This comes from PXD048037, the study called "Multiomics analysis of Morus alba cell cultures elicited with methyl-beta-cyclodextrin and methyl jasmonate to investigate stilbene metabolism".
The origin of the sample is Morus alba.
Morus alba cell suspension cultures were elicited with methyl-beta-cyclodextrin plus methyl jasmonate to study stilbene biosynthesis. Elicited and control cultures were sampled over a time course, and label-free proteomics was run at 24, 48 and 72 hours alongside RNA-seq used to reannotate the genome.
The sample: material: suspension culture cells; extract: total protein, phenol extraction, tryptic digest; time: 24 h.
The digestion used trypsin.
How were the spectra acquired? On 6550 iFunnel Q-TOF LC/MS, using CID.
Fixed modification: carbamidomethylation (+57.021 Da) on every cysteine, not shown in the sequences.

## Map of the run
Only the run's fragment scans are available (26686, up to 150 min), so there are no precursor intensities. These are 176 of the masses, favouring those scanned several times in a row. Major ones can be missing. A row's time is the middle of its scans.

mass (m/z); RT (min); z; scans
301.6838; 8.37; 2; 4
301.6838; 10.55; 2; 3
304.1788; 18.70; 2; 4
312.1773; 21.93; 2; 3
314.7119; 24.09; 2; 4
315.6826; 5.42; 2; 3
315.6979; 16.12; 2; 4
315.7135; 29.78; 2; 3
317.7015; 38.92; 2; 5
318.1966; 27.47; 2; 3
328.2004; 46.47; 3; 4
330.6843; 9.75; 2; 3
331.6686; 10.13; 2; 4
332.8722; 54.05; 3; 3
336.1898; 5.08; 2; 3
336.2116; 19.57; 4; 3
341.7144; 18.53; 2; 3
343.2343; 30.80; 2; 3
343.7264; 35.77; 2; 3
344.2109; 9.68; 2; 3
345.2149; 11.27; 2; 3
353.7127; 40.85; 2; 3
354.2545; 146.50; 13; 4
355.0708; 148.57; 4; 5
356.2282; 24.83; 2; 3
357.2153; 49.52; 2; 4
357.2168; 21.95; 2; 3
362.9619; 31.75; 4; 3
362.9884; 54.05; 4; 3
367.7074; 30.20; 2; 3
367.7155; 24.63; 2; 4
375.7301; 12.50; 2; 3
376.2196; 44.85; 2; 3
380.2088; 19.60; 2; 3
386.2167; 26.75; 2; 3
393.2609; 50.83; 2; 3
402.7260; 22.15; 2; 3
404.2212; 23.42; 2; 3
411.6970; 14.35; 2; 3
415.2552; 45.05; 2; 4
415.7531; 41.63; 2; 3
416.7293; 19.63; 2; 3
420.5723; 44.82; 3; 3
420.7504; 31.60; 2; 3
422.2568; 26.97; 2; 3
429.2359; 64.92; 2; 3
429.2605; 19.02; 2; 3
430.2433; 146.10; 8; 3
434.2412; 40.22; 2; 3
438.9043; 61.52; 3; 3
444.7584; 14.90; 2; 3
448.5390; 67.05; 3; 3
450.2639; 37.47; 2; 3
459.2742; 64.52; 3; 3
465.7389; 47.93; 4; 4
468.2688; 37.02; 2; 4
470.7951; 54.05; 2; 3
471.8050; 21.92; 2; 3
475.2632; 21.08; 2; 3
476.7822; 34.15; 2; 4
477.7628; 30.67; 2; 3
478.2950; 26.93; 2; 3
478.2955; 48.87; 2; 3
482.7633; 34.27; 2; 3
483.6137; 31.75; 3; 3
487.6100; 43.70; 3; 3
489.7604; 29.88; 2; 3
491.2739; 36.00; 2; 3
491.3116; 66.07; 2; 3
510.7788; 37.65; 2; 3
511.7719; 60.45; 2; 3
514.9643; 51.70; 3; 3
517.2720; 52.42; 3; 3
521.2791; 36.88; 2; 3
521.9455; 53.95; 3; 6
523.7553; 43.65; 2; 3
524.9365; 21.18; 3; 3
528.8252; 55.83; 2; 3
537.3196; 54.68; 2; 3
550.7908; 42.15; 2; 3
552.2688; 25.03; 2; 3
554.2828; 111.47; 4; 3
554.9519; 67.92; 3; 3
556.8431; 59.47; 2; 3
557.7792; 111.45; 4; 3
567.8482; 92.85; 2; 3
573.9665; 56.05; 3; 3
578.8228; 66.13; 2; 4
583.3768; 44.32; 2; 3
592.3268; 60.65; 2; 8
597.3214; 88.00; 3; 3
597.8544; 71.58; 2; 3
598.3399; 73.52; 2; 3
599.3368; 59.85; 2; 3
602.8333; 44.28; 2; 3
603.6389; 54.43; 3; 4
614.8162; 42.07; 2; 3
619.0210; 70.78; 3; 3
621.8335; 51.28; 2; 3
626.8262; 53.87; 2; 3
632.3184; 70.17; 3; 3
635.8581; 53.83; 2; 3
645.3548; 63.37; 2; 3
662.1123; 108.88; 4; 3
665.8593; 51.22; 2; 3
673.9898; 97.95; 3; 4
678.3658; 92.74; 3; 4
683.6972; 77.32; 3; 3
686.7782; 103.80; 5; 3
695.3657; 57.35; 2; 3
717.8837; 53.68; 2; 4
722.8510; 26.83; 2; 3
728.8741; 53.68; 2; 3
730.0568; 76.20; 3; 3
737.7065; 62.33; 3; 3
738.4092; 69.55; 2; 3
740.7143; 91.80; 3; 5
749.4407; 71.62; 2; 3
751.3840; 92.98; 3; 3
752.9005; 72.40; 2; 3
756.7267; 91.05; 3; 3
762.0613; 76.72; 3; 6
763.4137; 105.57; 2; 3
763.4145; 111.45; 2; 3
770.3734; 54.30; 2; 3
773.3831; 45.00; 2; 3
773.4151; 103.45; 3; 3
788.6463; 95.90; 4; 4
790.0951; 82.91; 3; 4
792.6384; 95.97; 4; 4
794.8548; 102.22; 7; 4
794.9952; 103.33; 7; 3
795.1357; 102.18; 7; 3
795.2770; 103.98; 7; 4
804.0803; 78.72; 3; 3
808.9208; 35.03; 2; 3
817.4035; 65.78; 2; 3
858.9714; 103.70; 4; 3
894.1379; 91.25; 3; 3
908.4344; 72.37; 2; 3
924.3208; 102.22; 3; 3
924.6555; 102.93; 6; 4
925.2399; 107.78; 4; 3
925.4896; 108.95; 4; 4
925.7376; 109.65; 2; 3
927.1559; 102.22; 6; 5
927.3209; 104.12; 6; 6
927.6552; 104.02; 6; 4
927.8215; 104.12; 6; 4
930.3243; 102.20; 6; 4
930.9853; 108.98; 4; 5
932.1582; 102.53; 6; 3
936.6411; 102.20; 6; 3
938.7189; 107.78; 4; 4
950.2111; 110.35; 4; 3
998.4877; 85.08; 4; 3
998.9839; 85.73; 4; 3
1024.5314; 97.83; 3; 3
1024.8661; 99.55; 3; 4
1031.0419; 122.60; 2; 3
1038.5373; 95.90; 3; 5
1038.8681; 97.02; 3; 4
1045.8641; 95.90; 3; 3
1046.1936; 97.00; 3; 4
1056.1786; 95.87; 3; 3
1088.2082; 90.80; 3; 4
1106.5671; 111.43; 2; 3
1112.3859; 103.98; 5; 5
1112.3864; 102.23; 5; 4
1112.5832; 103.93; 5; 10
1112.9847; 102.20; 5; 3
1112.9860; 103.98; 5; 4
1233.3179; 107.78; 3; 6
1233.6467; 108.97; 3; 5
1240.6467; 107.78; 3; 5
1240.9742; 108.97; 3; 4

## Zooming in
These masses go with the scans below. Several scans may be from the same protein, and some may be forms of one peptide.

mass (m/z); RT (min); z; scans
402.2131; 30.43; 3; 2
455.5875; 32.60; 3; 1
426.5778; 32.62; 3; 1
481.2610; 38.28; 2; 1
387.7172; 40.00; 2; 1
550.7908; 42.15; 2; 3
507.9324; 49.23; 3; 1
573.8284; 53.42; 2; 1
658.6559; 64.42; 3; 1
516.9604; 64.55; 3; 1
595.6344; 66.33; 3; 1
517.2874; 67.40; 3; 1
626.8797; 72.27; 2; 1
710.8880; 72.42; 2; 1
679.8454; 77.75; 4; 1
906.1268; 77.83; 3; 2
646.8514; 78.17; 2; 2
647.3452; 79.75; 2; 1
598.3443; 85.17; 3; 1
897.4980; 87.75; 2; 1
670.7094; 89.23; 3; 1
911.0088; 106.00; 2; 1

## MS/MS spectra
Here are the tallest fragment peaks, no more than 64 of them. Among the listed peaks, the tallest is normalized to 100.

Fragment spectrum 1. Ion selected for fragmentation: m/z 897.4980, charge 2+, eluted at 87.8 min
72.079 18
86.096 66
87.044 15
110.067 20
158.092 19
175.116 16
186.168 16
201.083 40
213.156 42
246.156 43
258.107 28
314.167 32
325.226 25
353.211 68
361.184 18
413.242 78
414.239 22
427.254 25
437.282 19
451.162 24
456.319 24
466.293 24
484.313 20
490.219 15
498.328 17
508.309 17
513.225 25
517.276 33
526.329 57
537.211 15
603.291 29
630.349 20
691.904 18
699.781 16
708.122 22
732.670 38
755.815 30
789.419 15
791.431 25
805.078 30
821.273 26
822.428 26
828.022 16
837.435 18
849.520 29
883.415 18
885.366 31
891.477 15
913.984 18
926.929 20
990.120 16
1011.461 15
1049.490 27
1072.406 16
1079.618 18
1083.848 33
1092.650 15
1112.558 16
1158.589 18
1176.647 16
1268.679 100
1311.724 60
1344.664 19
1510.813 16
Annotation: y12 = 1268.679 | b4 = 413.242 | immonium L/I = 86.096 | b5 = 526.329 | y2 = 246.156 | b2 = 213.156 | y15^2 = 791.431 | y1-NH3 = 158.092 | y3 = 361.184 | immonium V = 72.079 | a5 = 498.328 | b5-H2O = 508.309 | y1 = 175.116 | y14 = 1510.813 | y4 = 490.219
Suggested sequence: LVAELPEGGVLLLEN(+0.98)AR
Certainty: very likely, 90%

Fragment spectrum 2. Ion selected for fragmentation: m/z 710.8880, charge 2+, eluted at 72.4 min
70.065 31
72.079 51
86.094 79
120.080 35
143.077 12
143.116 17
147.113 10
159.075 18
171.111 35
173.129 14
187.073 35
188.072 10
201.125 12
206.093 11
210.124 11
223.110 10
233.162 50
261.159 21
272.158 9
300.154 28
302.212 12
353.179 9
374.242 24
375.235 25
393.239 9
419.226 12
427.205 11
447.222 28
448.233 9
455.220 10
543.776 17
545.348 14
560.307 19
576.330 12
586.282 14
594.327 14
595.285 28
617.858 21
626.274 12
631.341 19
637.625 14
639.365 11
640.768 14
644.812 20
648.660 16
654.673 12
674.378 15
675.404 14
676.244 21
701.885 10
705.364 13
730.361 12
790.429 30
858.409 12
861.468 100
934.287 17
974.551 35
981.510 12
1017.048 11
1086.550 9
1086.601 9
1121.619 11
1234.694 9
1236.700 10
Annotation: y8 = 861.468 | immonium L/I = 86.094 | immonium V = 72.079 | int. LF-CO = 233.162 | b2 = 187.073 | immonium F = 120.080 | y9 = 974.551 | y7 = 790.429 | b4 = 447.222 | b3 = 300.154 | int. LFL = 374.242 | y11^2 = 617.858 | int. LF = 261.159 | b5 = 560.307 | b6 = 631.341 | a2 = 159.075 | y6 = 675.404 | y5 = 576.330 | a4 = 419.226 | y10 = 1121.619 | y1 = 147.113 | precursor-H2O^2 = 701.885 | a3 = 272.158 | y11 = 1234.694
Suggested sequence: GELFLADVSTQLK
Certainty: near certain, 99%

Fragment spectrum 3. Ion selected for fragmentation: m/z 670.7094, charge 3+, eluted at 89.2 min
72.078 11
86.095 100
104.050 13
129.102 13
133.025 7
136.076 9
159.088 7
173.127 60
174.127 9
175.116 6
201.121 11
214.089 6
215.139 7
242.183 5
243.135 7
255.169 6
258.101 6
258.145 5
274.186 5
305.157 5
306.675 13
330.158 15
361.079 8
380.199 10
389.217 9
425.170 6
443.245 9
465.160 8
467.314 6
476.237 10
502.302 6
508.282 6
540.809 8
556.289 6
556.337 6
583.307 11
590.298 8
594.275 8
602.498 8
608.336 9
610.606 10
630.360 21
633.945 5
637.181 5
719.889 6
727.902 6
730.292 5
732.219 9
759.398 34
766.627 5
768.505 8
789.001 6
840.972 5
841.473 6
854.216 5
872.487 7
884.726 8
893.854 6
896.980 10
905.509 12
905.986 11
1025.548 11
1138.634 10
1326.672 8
Annotation: immonium L/I = 86.095 | a2 = 173.127 | y6 = 759.398 | y5 = 630.360 | y5-H2O^2 = 306.675 | y15^2 = 905.509 | b2 = 201.121 | b9 = 1025.548 | immonium V = 72.078 | y15-NH3^2 = 896.980 | y6^2 = 380.199 | b10 = 1138.634 | y3 = 389.217 | b4 = 443.245 | y11 = 1326.672 | y7 = 872.487 | y4-NH3^2 = 243.135 | y1 = 175.116 | y14^2 isotope = 841.473 | y4 = 502.302 | y12^2 = 727.902 | b5 = 556.337 | y2 = 274.186 | int. LK = 242.183 | y14^2 = 840.972
Suggested sequence: SIELLKPDELIEQLDVR
Certainty: near certain, 99%

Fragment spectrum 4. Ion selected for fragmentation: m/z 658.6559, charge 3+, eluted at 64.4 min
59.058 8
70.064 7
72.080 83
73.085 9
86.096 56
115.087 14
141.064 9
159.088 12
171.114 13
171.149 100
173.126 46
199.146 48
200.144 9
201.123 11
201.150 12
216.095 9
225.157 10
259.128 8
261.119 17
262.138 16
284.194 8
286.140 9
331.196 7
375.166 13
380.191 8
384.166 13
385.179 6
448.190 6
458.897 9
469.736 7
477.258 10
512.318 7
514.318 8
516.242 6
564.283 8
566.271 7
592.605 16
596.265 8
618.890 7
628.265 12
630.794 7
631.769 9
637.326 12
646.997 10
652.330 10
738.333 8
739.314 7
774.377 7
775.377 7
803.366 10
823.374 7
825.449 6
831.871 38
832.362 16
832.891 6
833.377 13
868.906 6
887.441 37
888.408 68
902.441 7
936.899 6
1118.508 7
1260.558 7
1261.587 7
Annotation: a2 = 171.149 | immonium V = 72.080 | y16^2 = 888.408 | immonium L/I = 86.096 | b2 = 199.146 | y15^2 = 831.871 | y2 = 262.138 | int. IG = 171.114 | y4 = 477.258 | y14^2 = 803.366 | immonium V isotope = 73.085 | int. DVA = 286.140 | y6-NH3 = 738.333 | y11 = 1260.558 | y7 = 902.441 | y11^2 = 630.794 | y9 = 1118.508 | y8^2 = 516.242
Suggested sequence: VVIGMDVAASEFYDSKDK
Certainty: near certain, 99%

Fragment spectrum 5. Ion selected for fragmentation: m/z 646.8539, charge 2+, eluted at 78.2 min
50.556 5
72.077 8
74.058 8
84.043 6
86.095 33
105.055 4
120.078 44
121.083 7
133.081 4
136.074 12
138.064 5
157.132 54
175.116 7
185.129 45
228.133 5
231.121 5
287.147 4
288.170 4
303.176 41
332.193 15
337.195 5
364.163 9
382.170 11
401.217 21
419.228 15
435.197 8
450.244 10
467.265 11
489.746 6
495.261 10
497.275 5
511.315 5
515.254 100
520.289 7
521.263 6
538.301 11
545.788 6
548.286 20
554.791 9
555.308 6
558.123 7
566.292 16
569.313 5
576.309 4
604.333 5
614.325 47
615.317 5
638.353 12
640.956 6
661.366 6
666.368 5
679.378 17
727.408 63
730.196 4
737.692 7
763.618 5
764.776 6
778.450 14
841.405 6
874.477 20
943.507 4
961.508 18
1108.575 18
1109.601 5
Annotation: y4 = 515.254 | y6 = 727.408 | a2 = 157.132 | y5 = 614.325 | b2 = 185.129 | immonium F = 120.078 | y2 = 303.176 | immonium L/I = 86.095 | b4-H2O = 401.217 | b5-H2O = 548.286 | y7 = 874.477 | y9 = 1108.575 | y8 = 961.508 | b6 = 679.378 | b5 = 566.292 | b3 = 332.193 | b4 = 419.228 | b7 = 778.450 | a5 = 538.301 | int. IFSF = 495.261 | y9^2 = 554.791 | immonium F isotope = 121.083 | y1 = 175.116 | y9-H2O^2 = 545.788 | b6-H2O = 661.366 | immonium Q-NH3 = 84.043 | y8-H2O = 943.507
Suggested sequence: AIFSFIVPDQR
Certainty: near certain, 99%

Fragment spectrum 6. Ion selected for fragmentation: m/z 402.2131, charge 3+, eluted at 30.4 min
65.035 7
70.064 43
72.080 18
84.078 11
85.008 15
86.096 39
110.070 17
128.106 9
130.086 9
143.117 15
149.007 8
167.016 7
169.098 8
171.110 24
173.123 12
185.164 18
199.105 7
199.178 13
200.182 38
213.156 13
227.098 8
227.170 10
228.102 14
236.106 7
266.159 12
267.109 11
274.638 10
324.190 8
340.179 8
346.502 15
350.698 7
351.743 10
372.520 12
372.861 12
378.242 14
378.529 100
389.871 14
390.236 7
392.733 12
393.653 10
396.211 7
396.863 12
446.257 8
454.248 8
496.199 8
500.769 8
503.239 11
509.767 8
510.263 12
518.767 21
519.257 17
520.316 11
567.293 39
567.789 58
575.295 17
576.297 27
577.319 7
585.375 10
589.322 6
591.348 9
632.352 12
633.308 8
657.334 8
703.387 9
Annotation: y9^3 = 378.529 | immonium P = 70.064 | y9^2 = 567.293 | immonium L/I = 86.096 | y8^2 = 518.767 | immonium H = 110.070 | y2-H2O = 266.159 | y1-NH3 = 130.086 | b2 = 169.098 | y8-H2O^2 = 509.767 | y5 = 657.334 | y7^2 = 454.248 | precursor-H2O^3 = 396.211
Suggested sequence: APELHMEIHK
Certainty: very likely, 90%

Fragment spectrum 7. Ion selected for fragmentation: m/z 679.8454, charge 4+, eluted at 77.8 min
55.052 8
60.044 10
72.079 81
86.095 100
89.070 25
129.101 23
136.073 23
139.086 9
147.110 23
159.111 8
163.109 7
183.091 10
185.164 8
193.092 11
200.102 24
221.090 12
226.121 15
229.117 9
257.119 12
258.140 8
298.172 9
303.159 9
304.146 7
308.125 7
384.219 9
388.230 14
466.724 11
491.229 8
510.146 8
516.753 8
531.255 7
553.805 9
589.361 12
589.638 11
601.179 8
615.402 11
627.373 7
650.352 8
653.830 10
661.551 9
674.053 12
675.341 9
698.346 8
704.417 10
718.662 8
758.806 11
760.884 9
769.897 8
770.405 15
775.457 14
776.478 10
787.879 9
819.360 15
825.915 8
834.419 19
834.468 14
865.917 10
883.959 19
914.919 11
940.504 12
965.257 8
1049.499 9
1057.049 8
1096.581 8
Annotation: immonium L/I = 86.095 | immonium V = 72.079 | b2 = 200.102 | immonium Y = 136.073 | y1 = 147.110 | y1-H2O = 129.101 | y14^2 = 834.419 | y15^2 = 883.959 | b9-H2O = 819.360 | y13^2 isotope = 770.405 | y7 = 775.457 | y7^2 = 388.230 | y16^2 = 940.504 | int. GY = 221.090 | b3 = 257.119 | y15^3 = 589.638 | b17^2 = 914.919 | y6 = 704.417 | immonium S = 60.044 | y13-H2O^2 = 760.884 | precursor-H2O^4 = 675.341 | int. VE = 229.117 | y20-H2O^2 = 1096.581 | y2-H2O = 258.140 | y14-NH3^2 = 825.915 | y13^2 = 769.897 | int. GYS = 308.125
Suggested sequence: AQGYSVGSSLVEEDKYDLATTLLEK
Certainty: very likely, 90%

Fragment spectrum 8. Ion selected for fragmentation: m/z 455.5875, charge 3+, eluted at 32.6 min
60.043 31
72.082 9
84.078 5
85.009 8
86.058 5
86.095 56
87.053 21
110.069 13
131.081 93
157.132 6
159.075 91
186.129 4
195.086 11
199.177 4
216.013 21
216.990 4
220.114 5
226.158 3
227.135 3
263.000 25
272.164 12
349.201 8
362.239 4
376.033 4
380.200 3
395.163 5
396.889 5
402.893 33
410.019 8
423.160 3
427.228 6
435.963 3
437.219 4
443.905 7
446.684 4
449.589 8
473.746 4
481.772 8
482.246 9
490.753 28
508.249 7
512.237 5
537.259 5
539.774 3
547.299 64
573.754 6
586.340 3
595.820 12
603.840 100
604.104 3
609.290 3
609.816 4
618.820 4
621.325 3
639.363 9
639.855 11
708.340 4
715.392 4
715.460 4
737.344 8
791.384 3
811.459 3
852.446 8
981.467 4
Annotation: y9^2 = 603.840 | a2 = 131.081 | b2 = 159.075 | y8^2 = 547.299 | immonium L/I = 86.095 | y9^3 = 402.893 | a1 = 60.043 | y7^2 = 490.753 | immonium H = 110.069 | b3 = 272.164 | y7-NH3^2 = 482.246 | y10^2 = 639.363 | y6 = 852.446 | precursor-H2O^3 = 449.589 | int. IQHE = 508.249 | y5 = 715.392 | b10^2 = 609.816 | int. HEWR = 609.290 | y4 = 586.340 | y2-NH3 = 227.135
Suggested sequence: SALIQHEWRPK
Certainty: near certain, 99%

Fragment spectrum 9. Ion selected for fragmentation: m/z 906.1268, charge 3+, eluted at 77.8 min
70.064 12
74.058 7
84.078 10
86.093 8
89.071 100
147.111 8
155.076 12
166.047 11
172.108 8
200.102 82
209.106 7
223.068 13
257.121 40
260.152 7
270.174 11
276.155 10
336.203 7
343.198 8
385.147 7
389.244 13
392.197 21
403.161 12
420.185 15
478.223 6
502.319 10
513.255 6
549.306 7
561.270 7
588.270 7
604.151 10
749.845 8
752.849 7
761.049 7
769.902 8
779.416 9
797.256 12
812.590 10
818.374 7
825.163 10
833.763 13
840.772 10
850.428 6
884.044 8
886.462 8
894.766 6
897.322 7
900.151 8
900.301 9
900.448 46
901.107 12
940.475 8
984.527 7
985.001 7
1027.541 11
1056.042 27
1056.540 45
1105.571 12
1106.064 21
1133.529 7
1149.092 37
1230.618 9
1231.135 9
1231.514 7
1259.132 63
Same neutral mass as scan 7, at another charge and at about the same time. The peaks in common include that scan's b2, b3, y1 and y13^2.
Annotation: b2 = 200.102 | y23^2 = 1259.132 | precursor-NH3^3 = 900.448 | y19^2 isotope = 1056.540 | b3 = 257.121 | y21^2 = 1149.092 | y19^2 = 1056.042 | y20^2 isotope = 1106.064 | b4 = 420.185 | y3 = 389.244 | b4-NH3 = 403.161 | y20^2 = 1105.571 | y18^2 = 1027.541 | y4 = 502.319 | y2 = 276.155 | y22^2 = 1230.618 | a2 = 172.108 | y13^2 = 769.902 | y1 = 147.111 | immonium T = 74.058 | b6-H2O = 588.270
Suggested sequence: AQGYSVGSSLVEEDKYDLATTLLEK
Certainty: very likely, 90%

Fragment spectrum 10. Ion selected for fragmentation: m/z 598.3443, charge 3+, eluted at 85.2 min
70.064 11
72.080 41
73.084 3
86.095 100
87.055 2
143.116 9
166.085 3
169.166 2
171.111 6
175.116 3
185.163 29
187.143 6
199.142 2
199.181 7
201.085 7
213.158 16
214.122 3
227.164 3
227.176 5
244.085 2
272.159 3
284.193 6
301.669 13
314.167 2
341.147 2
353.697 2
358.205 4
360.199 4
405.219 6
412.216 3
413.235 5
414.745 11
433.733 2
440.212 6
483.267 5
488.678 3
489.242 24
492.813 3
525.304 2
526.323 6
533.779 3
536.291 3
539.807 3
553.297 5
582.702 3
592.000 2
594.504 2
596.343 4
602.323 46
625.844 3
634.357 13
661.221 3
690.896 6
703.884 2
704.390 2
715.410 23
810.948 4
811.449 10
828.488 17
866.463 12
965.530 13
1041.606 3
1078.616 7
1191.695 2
Against scan 1, the neutral mass is about 0.97 Da lighter. Recurring here: that scan's b2, b4, b5 and y1. Moved by the same mass: scan 1's y4 to 489.242.
Annotation: immonium L/I = 86.095 | y5 = 602.323 | immonium V = 72.080 | a2 = 185.163 | y4 = 489.242 | y6 = 715.410 | y7 = 828.488 | b2 = 213.158 | y12^2 = 634.357 | y5^2 = 301.669 | b10 = 965.530 | b9 = 866.463 | y7^2 = 414.745 | immonium P = 70.064 | b11 = 1078.616 | int. LL-CO = 199.181 | int. AE = 201.085 | int. VA = 171.111 | y13^2 = 690.896 | b3 = 284.193 | b5 = 526.323 | int. PEGGV = 440.212 | int. PEGGVL = 553.297 | int. LL = 227.176 | b4 = 413.235 | y6^2 = 358.205 | y3 = 360.199 | y12-NH3^2 = 625.844 | y1 = 175.116 | immonium V isotope = 73.084 | y10 = 1041.606 | immonium N = 87.055 | int. PEGG = 341.147 | b12 = 1191.695
Suggested sequence: LVAELPEGGVLLLENAR
Certainty: near certain, 99%

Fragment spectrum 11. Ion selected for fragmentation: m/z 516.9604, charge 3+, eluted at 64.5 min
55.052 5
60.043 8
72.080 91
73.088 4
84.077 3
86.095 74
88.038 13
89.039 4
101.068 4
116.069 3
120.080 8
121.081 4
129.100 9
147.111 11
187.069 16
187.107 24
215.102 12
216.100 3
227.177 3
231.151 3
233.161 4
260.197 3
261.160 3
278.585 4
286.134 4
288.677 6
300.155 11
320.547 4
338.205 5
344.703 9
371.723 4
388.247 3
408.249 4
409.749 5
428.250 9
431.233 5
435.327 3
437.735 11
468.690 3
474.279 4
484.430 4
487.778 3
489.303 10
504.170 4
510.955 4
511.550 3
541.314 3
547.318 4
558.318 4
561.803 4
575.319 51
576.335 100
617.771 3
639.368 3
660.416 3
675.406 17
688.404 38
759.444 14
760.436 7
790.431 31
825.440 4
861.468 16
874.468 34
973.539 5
Compared with scan 2, the neutral mass is about 128.10 Da heavier. Recurring here: scan 2's y1, y5, y6, y7 and y8. Shifted by that mass: scan 2's b3 to 428.250 (b4 here), b4 to 575.319 (b5 here), b5 to 688.404 (b6 here), b6 to 759.444 (b7 here).
Annotation: y5 = 576.335 | immonium V = 72.080 | immonium L/I = 86.095 | b5 = 575.319 | b6 = 688.404 | b8 = 874.468 | y7 = 790.431 | int. VS = 187.107 | y6 = 675.406 | int. GE = 187.069 | y8 = 861.468 | b7 = 759.444 | immonium D = 88.038 | int. DV = 215.102 | y1 = 147.111 | int. GEL = 300.155 | b8^2 = 437.735 | y4 = 489.303 | b4 = 428.250 | b6^2 = 344.703 | y1-H2O = 129.100 | immonium F = 120.080 | y6^2 = 338.205 | y8^2 = 431.233 | b9 = 973.539 | y5-H2O = 558.318 | precursor-H2O^3 = 510.955 | y2 = 260.197 | y9^2 = 487.778 | int. LF = 261.160
Suggested sequence: KGELFLADVSTQLK
Certainty: near certain, 99%

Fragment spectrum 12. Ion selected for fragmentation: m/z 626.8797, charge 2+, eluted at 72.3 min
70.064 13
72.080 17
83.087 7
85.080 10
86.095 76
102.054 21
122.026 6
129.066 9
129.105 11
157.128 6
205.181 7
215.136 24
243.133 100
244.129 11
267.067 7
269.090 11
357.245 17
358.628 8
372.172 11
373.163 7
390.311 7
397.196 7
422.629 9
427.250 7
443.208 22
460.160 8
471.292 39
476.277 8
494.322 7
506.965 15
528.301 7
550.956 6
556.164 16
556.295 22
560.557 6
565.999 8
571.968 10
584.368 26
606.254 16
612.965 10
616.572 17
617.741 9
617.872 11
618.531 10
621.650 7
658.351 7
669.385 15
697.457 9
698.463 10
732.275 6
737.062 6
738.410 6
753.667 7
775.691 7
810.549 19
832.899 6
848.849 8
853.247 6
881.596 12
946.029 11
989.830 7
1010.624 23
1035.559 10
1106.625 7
Annotation: b2 = 243.133 | immonium L/I = 86.095 | y4 = 471.292 | y5 = 584.368 | a2 = 215.136 | y9 = 1010.624 | b4 = 443.208 | b5 = 556.295 | immonium E = 102.054 | y7 = 810.549 | y3 = 357.245 | b6 = 669.385 | immonium P = 70.064 | y8 = 881.596 | b3 = 372.172 | precursor-H2O^2 = 617.872 | y6 = 697.457 | a5 = 528.301 | b10 = 1106.625 | int. EALL = 427.250
Suggested sequence: LEEALLINPLK
Certainty: near certain, 99%

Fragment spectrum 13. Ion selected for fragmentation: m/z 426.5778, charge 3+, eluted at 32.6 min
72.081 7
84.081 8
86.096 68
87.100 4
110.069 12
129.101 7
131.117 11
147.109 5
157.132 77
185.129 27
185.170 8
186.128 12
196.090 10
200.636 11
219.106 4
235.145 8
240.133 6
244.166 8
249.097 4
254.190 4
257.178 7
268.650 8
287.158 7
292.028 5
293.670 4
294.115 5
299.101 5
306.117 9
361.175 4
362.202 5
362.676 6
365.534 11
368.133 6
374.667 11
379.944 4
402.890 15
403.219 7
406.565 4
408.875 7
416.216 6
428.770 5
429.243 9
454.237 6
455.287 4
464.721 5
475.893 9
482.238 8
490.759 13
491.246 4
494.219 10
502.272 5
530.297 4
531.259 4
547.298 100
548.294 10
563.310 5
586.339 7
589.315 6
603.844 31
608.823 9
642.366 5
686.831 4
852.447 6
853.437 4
Compared with scan 8, this peptide measures about 87.03 Da lighter. Shared peaks include scan 8's y4, y6, y7^2, y8^2 and y9^2. Shifted by that mass: scan 8's b3 to 185.129 (b2 here).
Annotation: y8^2 = 547.298 | a2 = 157.132 | immonium L/I = 86.096 | y9^2 = 603.844 | b2 = 185.129 | y7^2 = 490.759 | immonium H = 110.069 | y3^2 = 200.636 | immonium K-NH3 = 84.081 | y7-NH3^2 = 482.238 | y2 = 244.166 | y1-H2O = 129.101 | y4 = 586.339 | y6 = 852.447 | immonium L/I isotope = 87.100
Suggested sequence: ALIQHEWRPK
Certainty: near certain, 99%

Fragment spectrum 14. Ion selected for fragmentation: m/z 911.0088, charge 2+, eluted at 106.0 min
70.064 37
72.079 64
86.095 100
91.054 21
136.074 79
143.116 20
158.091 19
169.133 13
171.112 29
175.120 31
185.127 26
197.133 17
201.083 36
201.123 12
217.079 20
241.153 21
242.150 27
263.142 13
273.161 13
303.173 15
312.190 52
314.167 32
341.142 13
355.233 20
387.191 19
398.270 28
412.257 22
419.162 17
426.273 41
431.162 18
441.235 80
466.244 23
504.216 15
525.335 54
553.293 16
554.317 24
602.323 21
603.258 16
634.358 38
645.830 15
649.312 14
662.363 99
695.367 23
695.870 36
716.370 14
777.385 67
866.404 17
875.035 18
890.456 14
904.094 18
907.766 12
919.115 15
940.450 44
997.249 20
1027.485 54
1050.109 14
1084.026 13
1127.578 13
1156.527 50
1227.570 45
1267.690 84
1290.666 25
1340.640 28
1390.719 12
Annotation: immonium L/I = 86.095 | y12 = 1267.690 | b4 = 441.235 | immonium V = 72.079 | b3 = 312.190 | y12^2 = 634.358 | immonium P = 70.064 | y1 = 175.120 | b5 = 554.317 | b2 = 241.153 | y5 = 602.323 | y1-NH3 = 158.091 | int. PEGGVL = 553.293 | int. PEGG = 341.142
Suggested sequence: (+27.99)-LVAELPEGGVLLLENAR
Certainty: toss-up, 40%
Other candidates: something unlisted - toss-up, 60%

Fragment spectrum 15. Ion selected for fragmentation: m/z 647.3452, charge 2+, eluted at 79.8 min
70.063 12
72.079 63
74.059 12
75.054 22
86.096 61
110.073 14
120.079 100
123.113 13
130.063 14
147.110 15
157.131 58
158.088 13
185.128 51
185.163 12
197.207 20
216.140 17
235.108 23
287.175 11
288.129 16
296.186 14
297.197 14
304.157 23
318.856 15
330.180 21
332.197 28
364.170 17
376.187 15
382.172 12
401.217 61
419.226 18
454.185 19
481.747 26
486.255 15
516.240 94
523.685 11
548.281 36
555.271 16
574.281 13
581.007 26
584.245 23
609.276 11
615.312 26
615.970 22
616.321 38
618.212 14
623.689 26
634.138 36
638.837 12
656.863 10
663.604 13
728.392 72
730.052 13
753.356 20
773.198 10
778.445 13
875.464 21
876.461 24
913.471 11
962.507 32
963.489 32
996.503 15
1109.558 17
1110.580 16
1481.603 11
Against scan 5, the neutral mass is about 0.98 Da heavier. Recurring here: scan 5's b2, b3, b4 and b7. Shifted by that mass: that scan's y2 to 304.157, y4 to 516.240, y5 to 615.312, y6 to 728.392, y7 to 875.464.
Annotation: immonium F = 120.079 | y4 = 516.240 | y6 = 728.392 | immonium V = 72.079 | b4-H2O = 401.217 | immonium L/I = 86.096 | a2 = 157.131 | b2 = 185.128 | b5-H2O = 548.281 | y8 = 962.507 | b3 = 332.197 | y8^2 = 481.747 | y5 = 615.312 | y2 = 304.157 | int. FS = 235.108 | y7 = 875.464 | b4 = 419.226 | y9 = 1109.558 | b7 = 778.445 | precursor-NH3^2 = 638.837 | int. FSF = 382.172 | immonium P = 70.063
Suggested sequence: AIFSFIVPDQ(+0.98)R
Certainty: near certain, 99%

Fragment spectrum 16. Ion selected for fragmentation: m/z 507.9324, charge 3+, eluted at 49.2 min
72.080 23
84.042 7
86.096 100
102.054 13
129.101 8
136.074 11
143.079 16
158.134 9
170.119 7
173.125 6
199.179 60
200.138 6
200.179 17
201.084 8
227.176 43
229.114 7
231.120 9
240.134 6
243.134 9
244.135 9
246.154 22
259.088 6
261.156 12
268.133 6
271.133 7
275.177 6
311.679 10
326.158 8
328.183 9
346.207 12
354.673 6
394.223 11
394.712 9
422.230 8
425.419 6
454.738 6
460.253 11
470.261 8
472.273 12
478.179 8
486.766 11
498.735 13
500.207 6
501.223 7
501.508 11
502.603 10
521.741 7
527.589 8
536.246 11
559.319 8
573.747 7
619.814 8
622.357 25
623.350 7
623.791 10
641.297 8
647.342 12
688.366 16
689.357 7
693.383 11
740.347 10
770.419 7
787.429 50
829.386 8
Annotation: immonium L/I = 86.096 | y6 = 622.357 | immonium E = 102.054 | y4 = 346.207 | immonium Y = 136.074 | y7 = 693.383 | b7-H2O = 740.347 | y6^2 = 311.679 | b2 = 243.134 | b8 = 829.386 | y1-H2O = 129.101 | b4 = 501.223 | y10^2 = 454.738 | y3 = 275.177 | y2-H2O = 200.138
Suggested sequence: IEEELGSAAIYAGAK
Certainty: near certain, 99%

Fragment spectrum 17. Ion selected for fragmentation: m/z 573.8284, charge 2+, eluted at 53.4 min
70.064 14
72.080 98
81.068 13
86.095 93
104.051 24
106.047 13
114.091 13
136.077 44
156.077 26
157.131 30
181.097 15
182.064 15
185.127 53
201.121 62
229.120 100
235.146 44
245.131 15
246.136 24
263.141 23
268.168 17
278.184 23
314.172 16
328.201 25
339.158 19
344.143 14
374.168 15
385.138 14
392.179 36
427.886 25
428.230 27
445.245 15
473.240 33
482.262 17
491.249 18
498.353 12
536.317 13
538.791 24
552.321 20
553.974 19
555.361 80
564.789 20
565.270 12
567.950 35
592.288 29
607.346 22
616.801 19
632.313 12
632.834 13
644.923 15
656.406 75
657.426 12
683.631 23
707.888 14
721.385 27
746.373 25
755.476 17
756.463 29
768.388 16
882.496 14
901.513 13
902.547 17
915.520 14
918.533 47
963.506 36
Annotation: b2 = 229.120 | immonium V = 72.080 | immonium L/I = 86.095 | y5 = 555.361 | y6 = 656.406 | a2 = 201.121 | y8 = 918.533 | immonium Y = 136.077 | b3 = 392.179 | b4-H2O = 473.240 | b5 = 592.288 | y5^2 = 278.184 | b4 = 491.249 | y7 = 755.476 | b3-H2O = 374.168 | immonium P = 70.064 | y8-NH3 = 901.513
Suggested sequence: EVYVTPAVLR
Certainty: very likely, 90%

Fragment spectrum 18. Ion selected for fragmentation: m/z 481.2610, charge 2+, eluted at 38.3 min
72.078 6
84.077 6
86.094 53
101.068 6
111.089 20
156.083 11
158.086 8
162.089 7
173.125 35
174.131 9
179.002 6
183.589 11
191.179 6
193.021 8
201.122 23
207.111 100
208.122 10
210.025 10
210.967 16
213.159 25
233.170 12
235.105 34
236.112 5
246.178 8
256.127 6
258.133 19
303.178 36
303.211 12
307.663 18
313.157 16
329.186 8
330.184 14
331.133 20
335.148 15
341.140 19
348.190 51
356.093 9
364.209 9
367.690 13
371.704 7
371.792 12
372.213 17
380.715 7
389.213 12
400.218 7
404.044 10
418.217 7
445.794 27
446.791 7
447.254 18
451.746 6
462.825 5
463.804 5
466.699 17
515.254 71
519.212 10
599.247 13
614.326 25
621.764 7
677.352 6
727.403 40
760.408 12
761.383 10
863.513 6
Relative to scan 5, this peptide measures about 331.19 Da lighter. Shared peaks include that scan's y2, y4, y5 and y6. Shifted by that mass: scan 5's b5 to 235.105 (b2 here), b6 to 348.190 (b3 here), b7 to 447.254 (b4 here).
Annotation: a2 = 207.111 | y4 = 515.254 | immonium L/I = 86.094 | b3 = 348.190 | y6 = 727.403 | y2 = 303.178 | b2 = 235.105 | int. IV = 213.159 | y5 = 614.326 | y4^2 = 258.133 | y5^2 = 307.663 | b4 = 447.254 | b3-H2O = 330.184 | y6^2 = 364.209 | immonium V = 72.078
Suggested sequence: SFIVPDQR
Certainty: very likely, 85%
Other candidates: something unlisted - long shot, 15%

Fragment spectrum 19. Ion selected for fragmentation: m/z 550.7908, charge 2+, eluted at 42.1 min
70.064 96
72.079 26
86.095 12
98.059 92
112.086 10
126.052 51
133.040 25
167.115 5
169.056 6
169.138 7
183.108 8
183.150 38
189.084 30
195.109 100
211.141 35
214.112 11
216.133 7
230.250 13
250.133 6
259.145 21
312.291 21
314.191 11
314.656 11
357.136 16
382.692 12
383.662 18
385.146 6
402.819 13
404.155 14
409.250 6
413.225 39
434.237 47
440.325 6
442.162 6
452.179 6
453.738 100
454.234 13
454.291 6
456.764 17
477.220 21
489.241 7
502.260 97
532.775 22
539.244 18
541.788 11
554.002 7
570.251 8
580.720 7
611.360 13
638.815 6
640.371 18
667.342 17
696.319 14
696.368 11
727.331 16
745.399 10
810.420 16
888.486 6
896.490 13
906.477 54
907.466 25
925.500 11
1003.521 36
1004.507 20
Annotation: y8^2 = 453.738 | b2 = 195.109 | y9^2 = 502.260 | immonium P = 70.064 | y8 = 906.477 | y4 = 434.237 | int. PL-CO = 183.150 | y9 = 1003.521 | int. PL = 211.141 | y2-NH3 = 259.145 | b6 = 667.342 | y6 = 696.319 | immonium L/I = 86.095 | precursor-H2O^2 = 541.788 | immonium R-NH3 = 112.086 | a2 = 167.115
Suggested sequence: PPPLFDGTTR
Certainty: long shot, 30%
Other candidates: something unlisted - likely, 70%

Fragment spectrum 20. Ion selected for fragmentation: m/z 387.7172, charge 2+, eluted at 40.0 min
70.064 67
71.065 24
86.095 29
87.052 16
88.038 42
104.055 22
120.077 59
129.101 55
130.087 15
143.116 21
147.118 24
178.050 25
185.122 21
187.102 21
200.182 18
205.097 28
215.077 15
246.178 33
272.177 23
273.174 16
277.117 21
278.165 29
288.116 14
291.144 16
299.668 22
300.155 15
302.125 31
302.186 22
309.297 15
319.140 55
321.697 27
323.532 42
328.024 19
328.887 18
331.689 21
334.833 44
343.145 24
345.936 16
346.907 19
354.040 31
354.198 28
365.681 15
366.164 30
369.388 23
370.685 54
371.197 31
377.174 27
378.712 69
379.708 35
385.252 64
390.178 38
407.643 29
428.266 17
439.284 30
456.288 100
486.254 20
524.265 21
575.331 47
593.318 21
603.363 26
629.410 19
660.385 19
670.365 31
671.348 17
Annotation: y4 = 456.288 | precursor-H2O^2 = 378.712 | immonium P = 70.064 | y3 = 385.252 | b3 = 319.140 | b4 = 390.178 | immonium L/I = 86.095 | y5 = 603.363 | y2 = 272.177 | y5^2 = 302.186 | y6 = 660.385 | a3 = 291.144
Suggested sequence: NGFALPR
Certainty: very likely, 95%

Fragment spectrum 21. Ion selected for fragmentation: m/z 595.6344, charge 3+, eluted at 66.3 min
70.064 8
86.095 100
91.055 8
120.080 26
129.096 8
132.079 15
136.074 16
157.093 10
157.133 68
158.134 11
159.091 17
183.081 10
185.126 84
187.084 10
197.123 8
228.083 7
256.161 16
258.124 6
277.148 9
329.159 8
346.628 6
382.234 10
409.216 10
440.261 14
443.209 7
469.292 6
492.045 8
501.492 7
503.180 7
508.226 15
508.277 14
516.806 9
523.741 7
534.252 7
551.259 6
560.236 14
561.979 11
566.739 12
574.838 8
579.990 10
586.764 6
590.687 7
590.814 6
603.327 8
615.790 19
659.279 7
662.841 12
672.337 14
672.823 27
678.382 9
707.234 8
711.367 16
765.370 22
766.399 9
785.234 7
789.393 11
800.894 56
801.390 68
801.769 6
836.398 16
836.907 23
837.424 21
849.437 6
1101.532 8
Annotation: immonium L/I = 86.095 | b2 = 185.126 | a2 = 157.133 | y13^2 isotope = 801.390 | y13^2 = 800.894 | immonium F = 120.080 | y12^2 = 765.370 | y10^2 = 615.790 | immonium W = 159.091 | b3 = 256.161 | y14^2 = 836.398 | immonium Y = 136.074 | y6 = 711.367 | y11^2 = 672.337 | int. AAW = 329.159 | y9 = 1101.532 | int. AW = 258.124 | y9^2 = 551.259
Suggested sequence: LAAWLEEFNKSDAYK
Certainty: near certain, 99%

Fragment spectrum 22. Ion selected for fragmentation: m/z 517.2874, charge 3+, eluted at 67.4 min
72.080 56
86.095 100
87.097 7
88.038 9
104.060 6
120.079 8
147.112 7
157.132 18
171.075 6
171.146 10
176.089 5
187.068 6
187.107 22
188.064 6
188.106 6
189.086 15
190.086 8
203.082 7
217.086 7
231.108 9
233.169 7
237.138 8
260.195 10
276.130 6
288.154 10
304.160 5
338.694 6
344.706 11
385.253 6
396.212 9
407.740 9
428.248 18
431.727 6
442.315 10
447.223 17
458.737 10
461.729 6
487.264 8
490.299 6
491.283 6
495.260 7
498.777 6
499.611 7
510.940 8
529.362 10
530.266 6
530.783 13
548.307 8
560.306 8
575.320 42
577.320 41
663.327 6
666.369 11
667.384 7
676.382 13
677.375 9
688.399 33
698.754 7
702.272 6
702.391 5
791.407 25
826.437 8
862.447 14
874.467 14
Relative to scan 11, this peptide measures about 0.98 Da heavier. Shared peaks include scan 11's b4, b5, b6, b6^2, b8, y1 and y2. Moved by the same mass, divided by the ion's charge: that scan's y5 to 577.320, y6 to 676.382, y6^2 to 338.694, y7 to 791.407, y8 to 862.447.
Annotation: immonium L/I = 86.095 | immonium V = 72.080 | b5 = 575.320 | y5 = 577.320 | b6 = 688.399 | y7 = 791.407 | int. VS = 187.107 | b4 = 428.248 | int. GELF = 447.223 | int. ST = 189.086 | b8 = 874.467 | y8 = 862.447 | y6 = 676.382 | b10^2 = 530.783 | b6^2 = 344.706 | y2 = 260.195 | int. VST = 288.154 | y7^2 = 396.212 | immonium D = 88.038 | b9^2 = 487.264 | y4-NH3^2 = 237.138 | immonium F = 120.079 | y1 = 147.112 | y6^2 = 338.694 | int. GE = 187.068 | y8^2 = 431.727 | int. ST-H2O = 171.075
Suggested sequence: KGELFLADVSTQ(+0.98)LK
Certainty: very likely, 95%

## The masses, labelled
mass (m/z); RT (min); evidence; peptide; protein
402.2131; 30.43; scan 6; APELHMEIHK; Mitochondrial import receptor subunit TOM20 (W9SL37)
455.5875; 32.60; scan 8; SALIQHEWRPK; Mitochondrial outer membrane protein porin of 36 kDa (W9R9M3)
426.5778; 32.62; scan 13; ALIQHEWRPK; Mitochondrial outer membrane protein porin of 36 kDa (W9R9M3)
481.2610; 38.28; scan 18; SFIVPDQR; Mitochondrial outer membrane protein porin of 36 kDa (W9R9M3)
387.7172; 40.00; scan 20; NGFALPR; 11S seed storage protein (W9SME0)
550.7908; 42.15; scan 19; PPPLFDGTTR (only a guess); glutathione transferase (W9QWL1), if the peptide is right
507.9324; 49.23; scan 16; IEEELGSAAIYAGAK; phosphopyruvate hydratase (W9R689)
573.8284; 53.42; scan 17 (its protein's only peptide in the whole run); EVYVTPAVLR; Protein mago nashi-like protein (W9R3J9) (rests on one peptide)
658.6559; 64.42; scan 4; VVIGMDVAASEFYDSKDK; phosphopyruvate hydratase (W9R689)
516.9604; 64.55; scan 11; KGELFLADVSTQLK; Mitochondrial outer membrane protein porin of 36 kDa (W9R9M3)
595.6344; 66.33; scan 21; LAAWLEEFNKSDAYK; glutathione transferase (W9QWL1)
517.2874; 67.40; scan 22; KGELFLADVSTQ(+0.98)LK; Mitochondrial outer membrane protein porin of 36 kDa (W9R9M3)
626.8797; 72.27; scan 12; LEEALLINPLK; Mitochondrial import receptor subunit TOM20 (W9SL37)
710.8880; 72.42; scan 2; GELFLADVSTQLK; Mitochondrial outer membrane protein porin of 36 kDa (W9R9M3)
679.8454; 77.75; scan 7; AQGYSVGSSLVEEDKYDLATTLLEK; Phosphoglycerate kinase (W9QWX1)
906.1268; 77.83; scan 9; AQGYSVGSSLVEEDKYDLATTLLEK; Phosphoglycerate kinase (W9QWX1)
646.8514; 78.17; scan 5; AIFSFIVPDQR; Mitochondrial outer membrane protein porin of 36 kDa (W9R9M3)
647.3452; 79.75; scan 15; AIFSFIVPDQ(+0.98)R; Mitochondrial outer membrane protein porin of 36 kDa (W9R9M3)
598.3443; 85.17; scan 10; LVAELPEGGVLLLENAR; Phosphoglycerate kinase (W9QWX1)
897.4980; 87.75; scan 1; LVAELPEGGVLLLEN(+0.98)AR; Phosphoglycerate kinase (W9QWX1)
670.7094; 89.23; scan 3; SIELLKPDELIEQLDVR; La-like protein (W9RMR2)
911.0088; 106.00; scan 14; (+27.99)-LVAELPEGGVLLLENAR (only a guess); Phosphoglycerate kinase (W9QWX1), if the peptide is right

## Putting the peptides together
- Scans 1, 7, 9 and 10: 2 peptides of Phosphoglycerate kinase (L484_003013, W9QWX1, Morus notabilis). These scans cover residues 106-122 and 233-257 of its 401 residues. Scan 14 may belong here too.
- Scans 2, 5, 8, 11, 13, 15, 18 and 22: 6 peptides of Mitochondrial outer membrane protein porin of 36 kDa (L484_021090, W9R9M3, Morus notabilis). These scans cover residues 48-61, 92-102 and 238-248 of its 276 residues.
- Scans 4 and 16: 2 peptides of phosphopyruvate hydratase (L484_001983, W9R689, Morus notabilis). These scans cover residues 224-241 and 397-411 of its 419 residues.
- Scans 6 and 12: 2 peptides of Mitochondrial import receptor subunit TOM20 (L484_001647, W9SL37, Morus notabilis). These scans cover residues 65-75 and 133-142 of its 203 residues.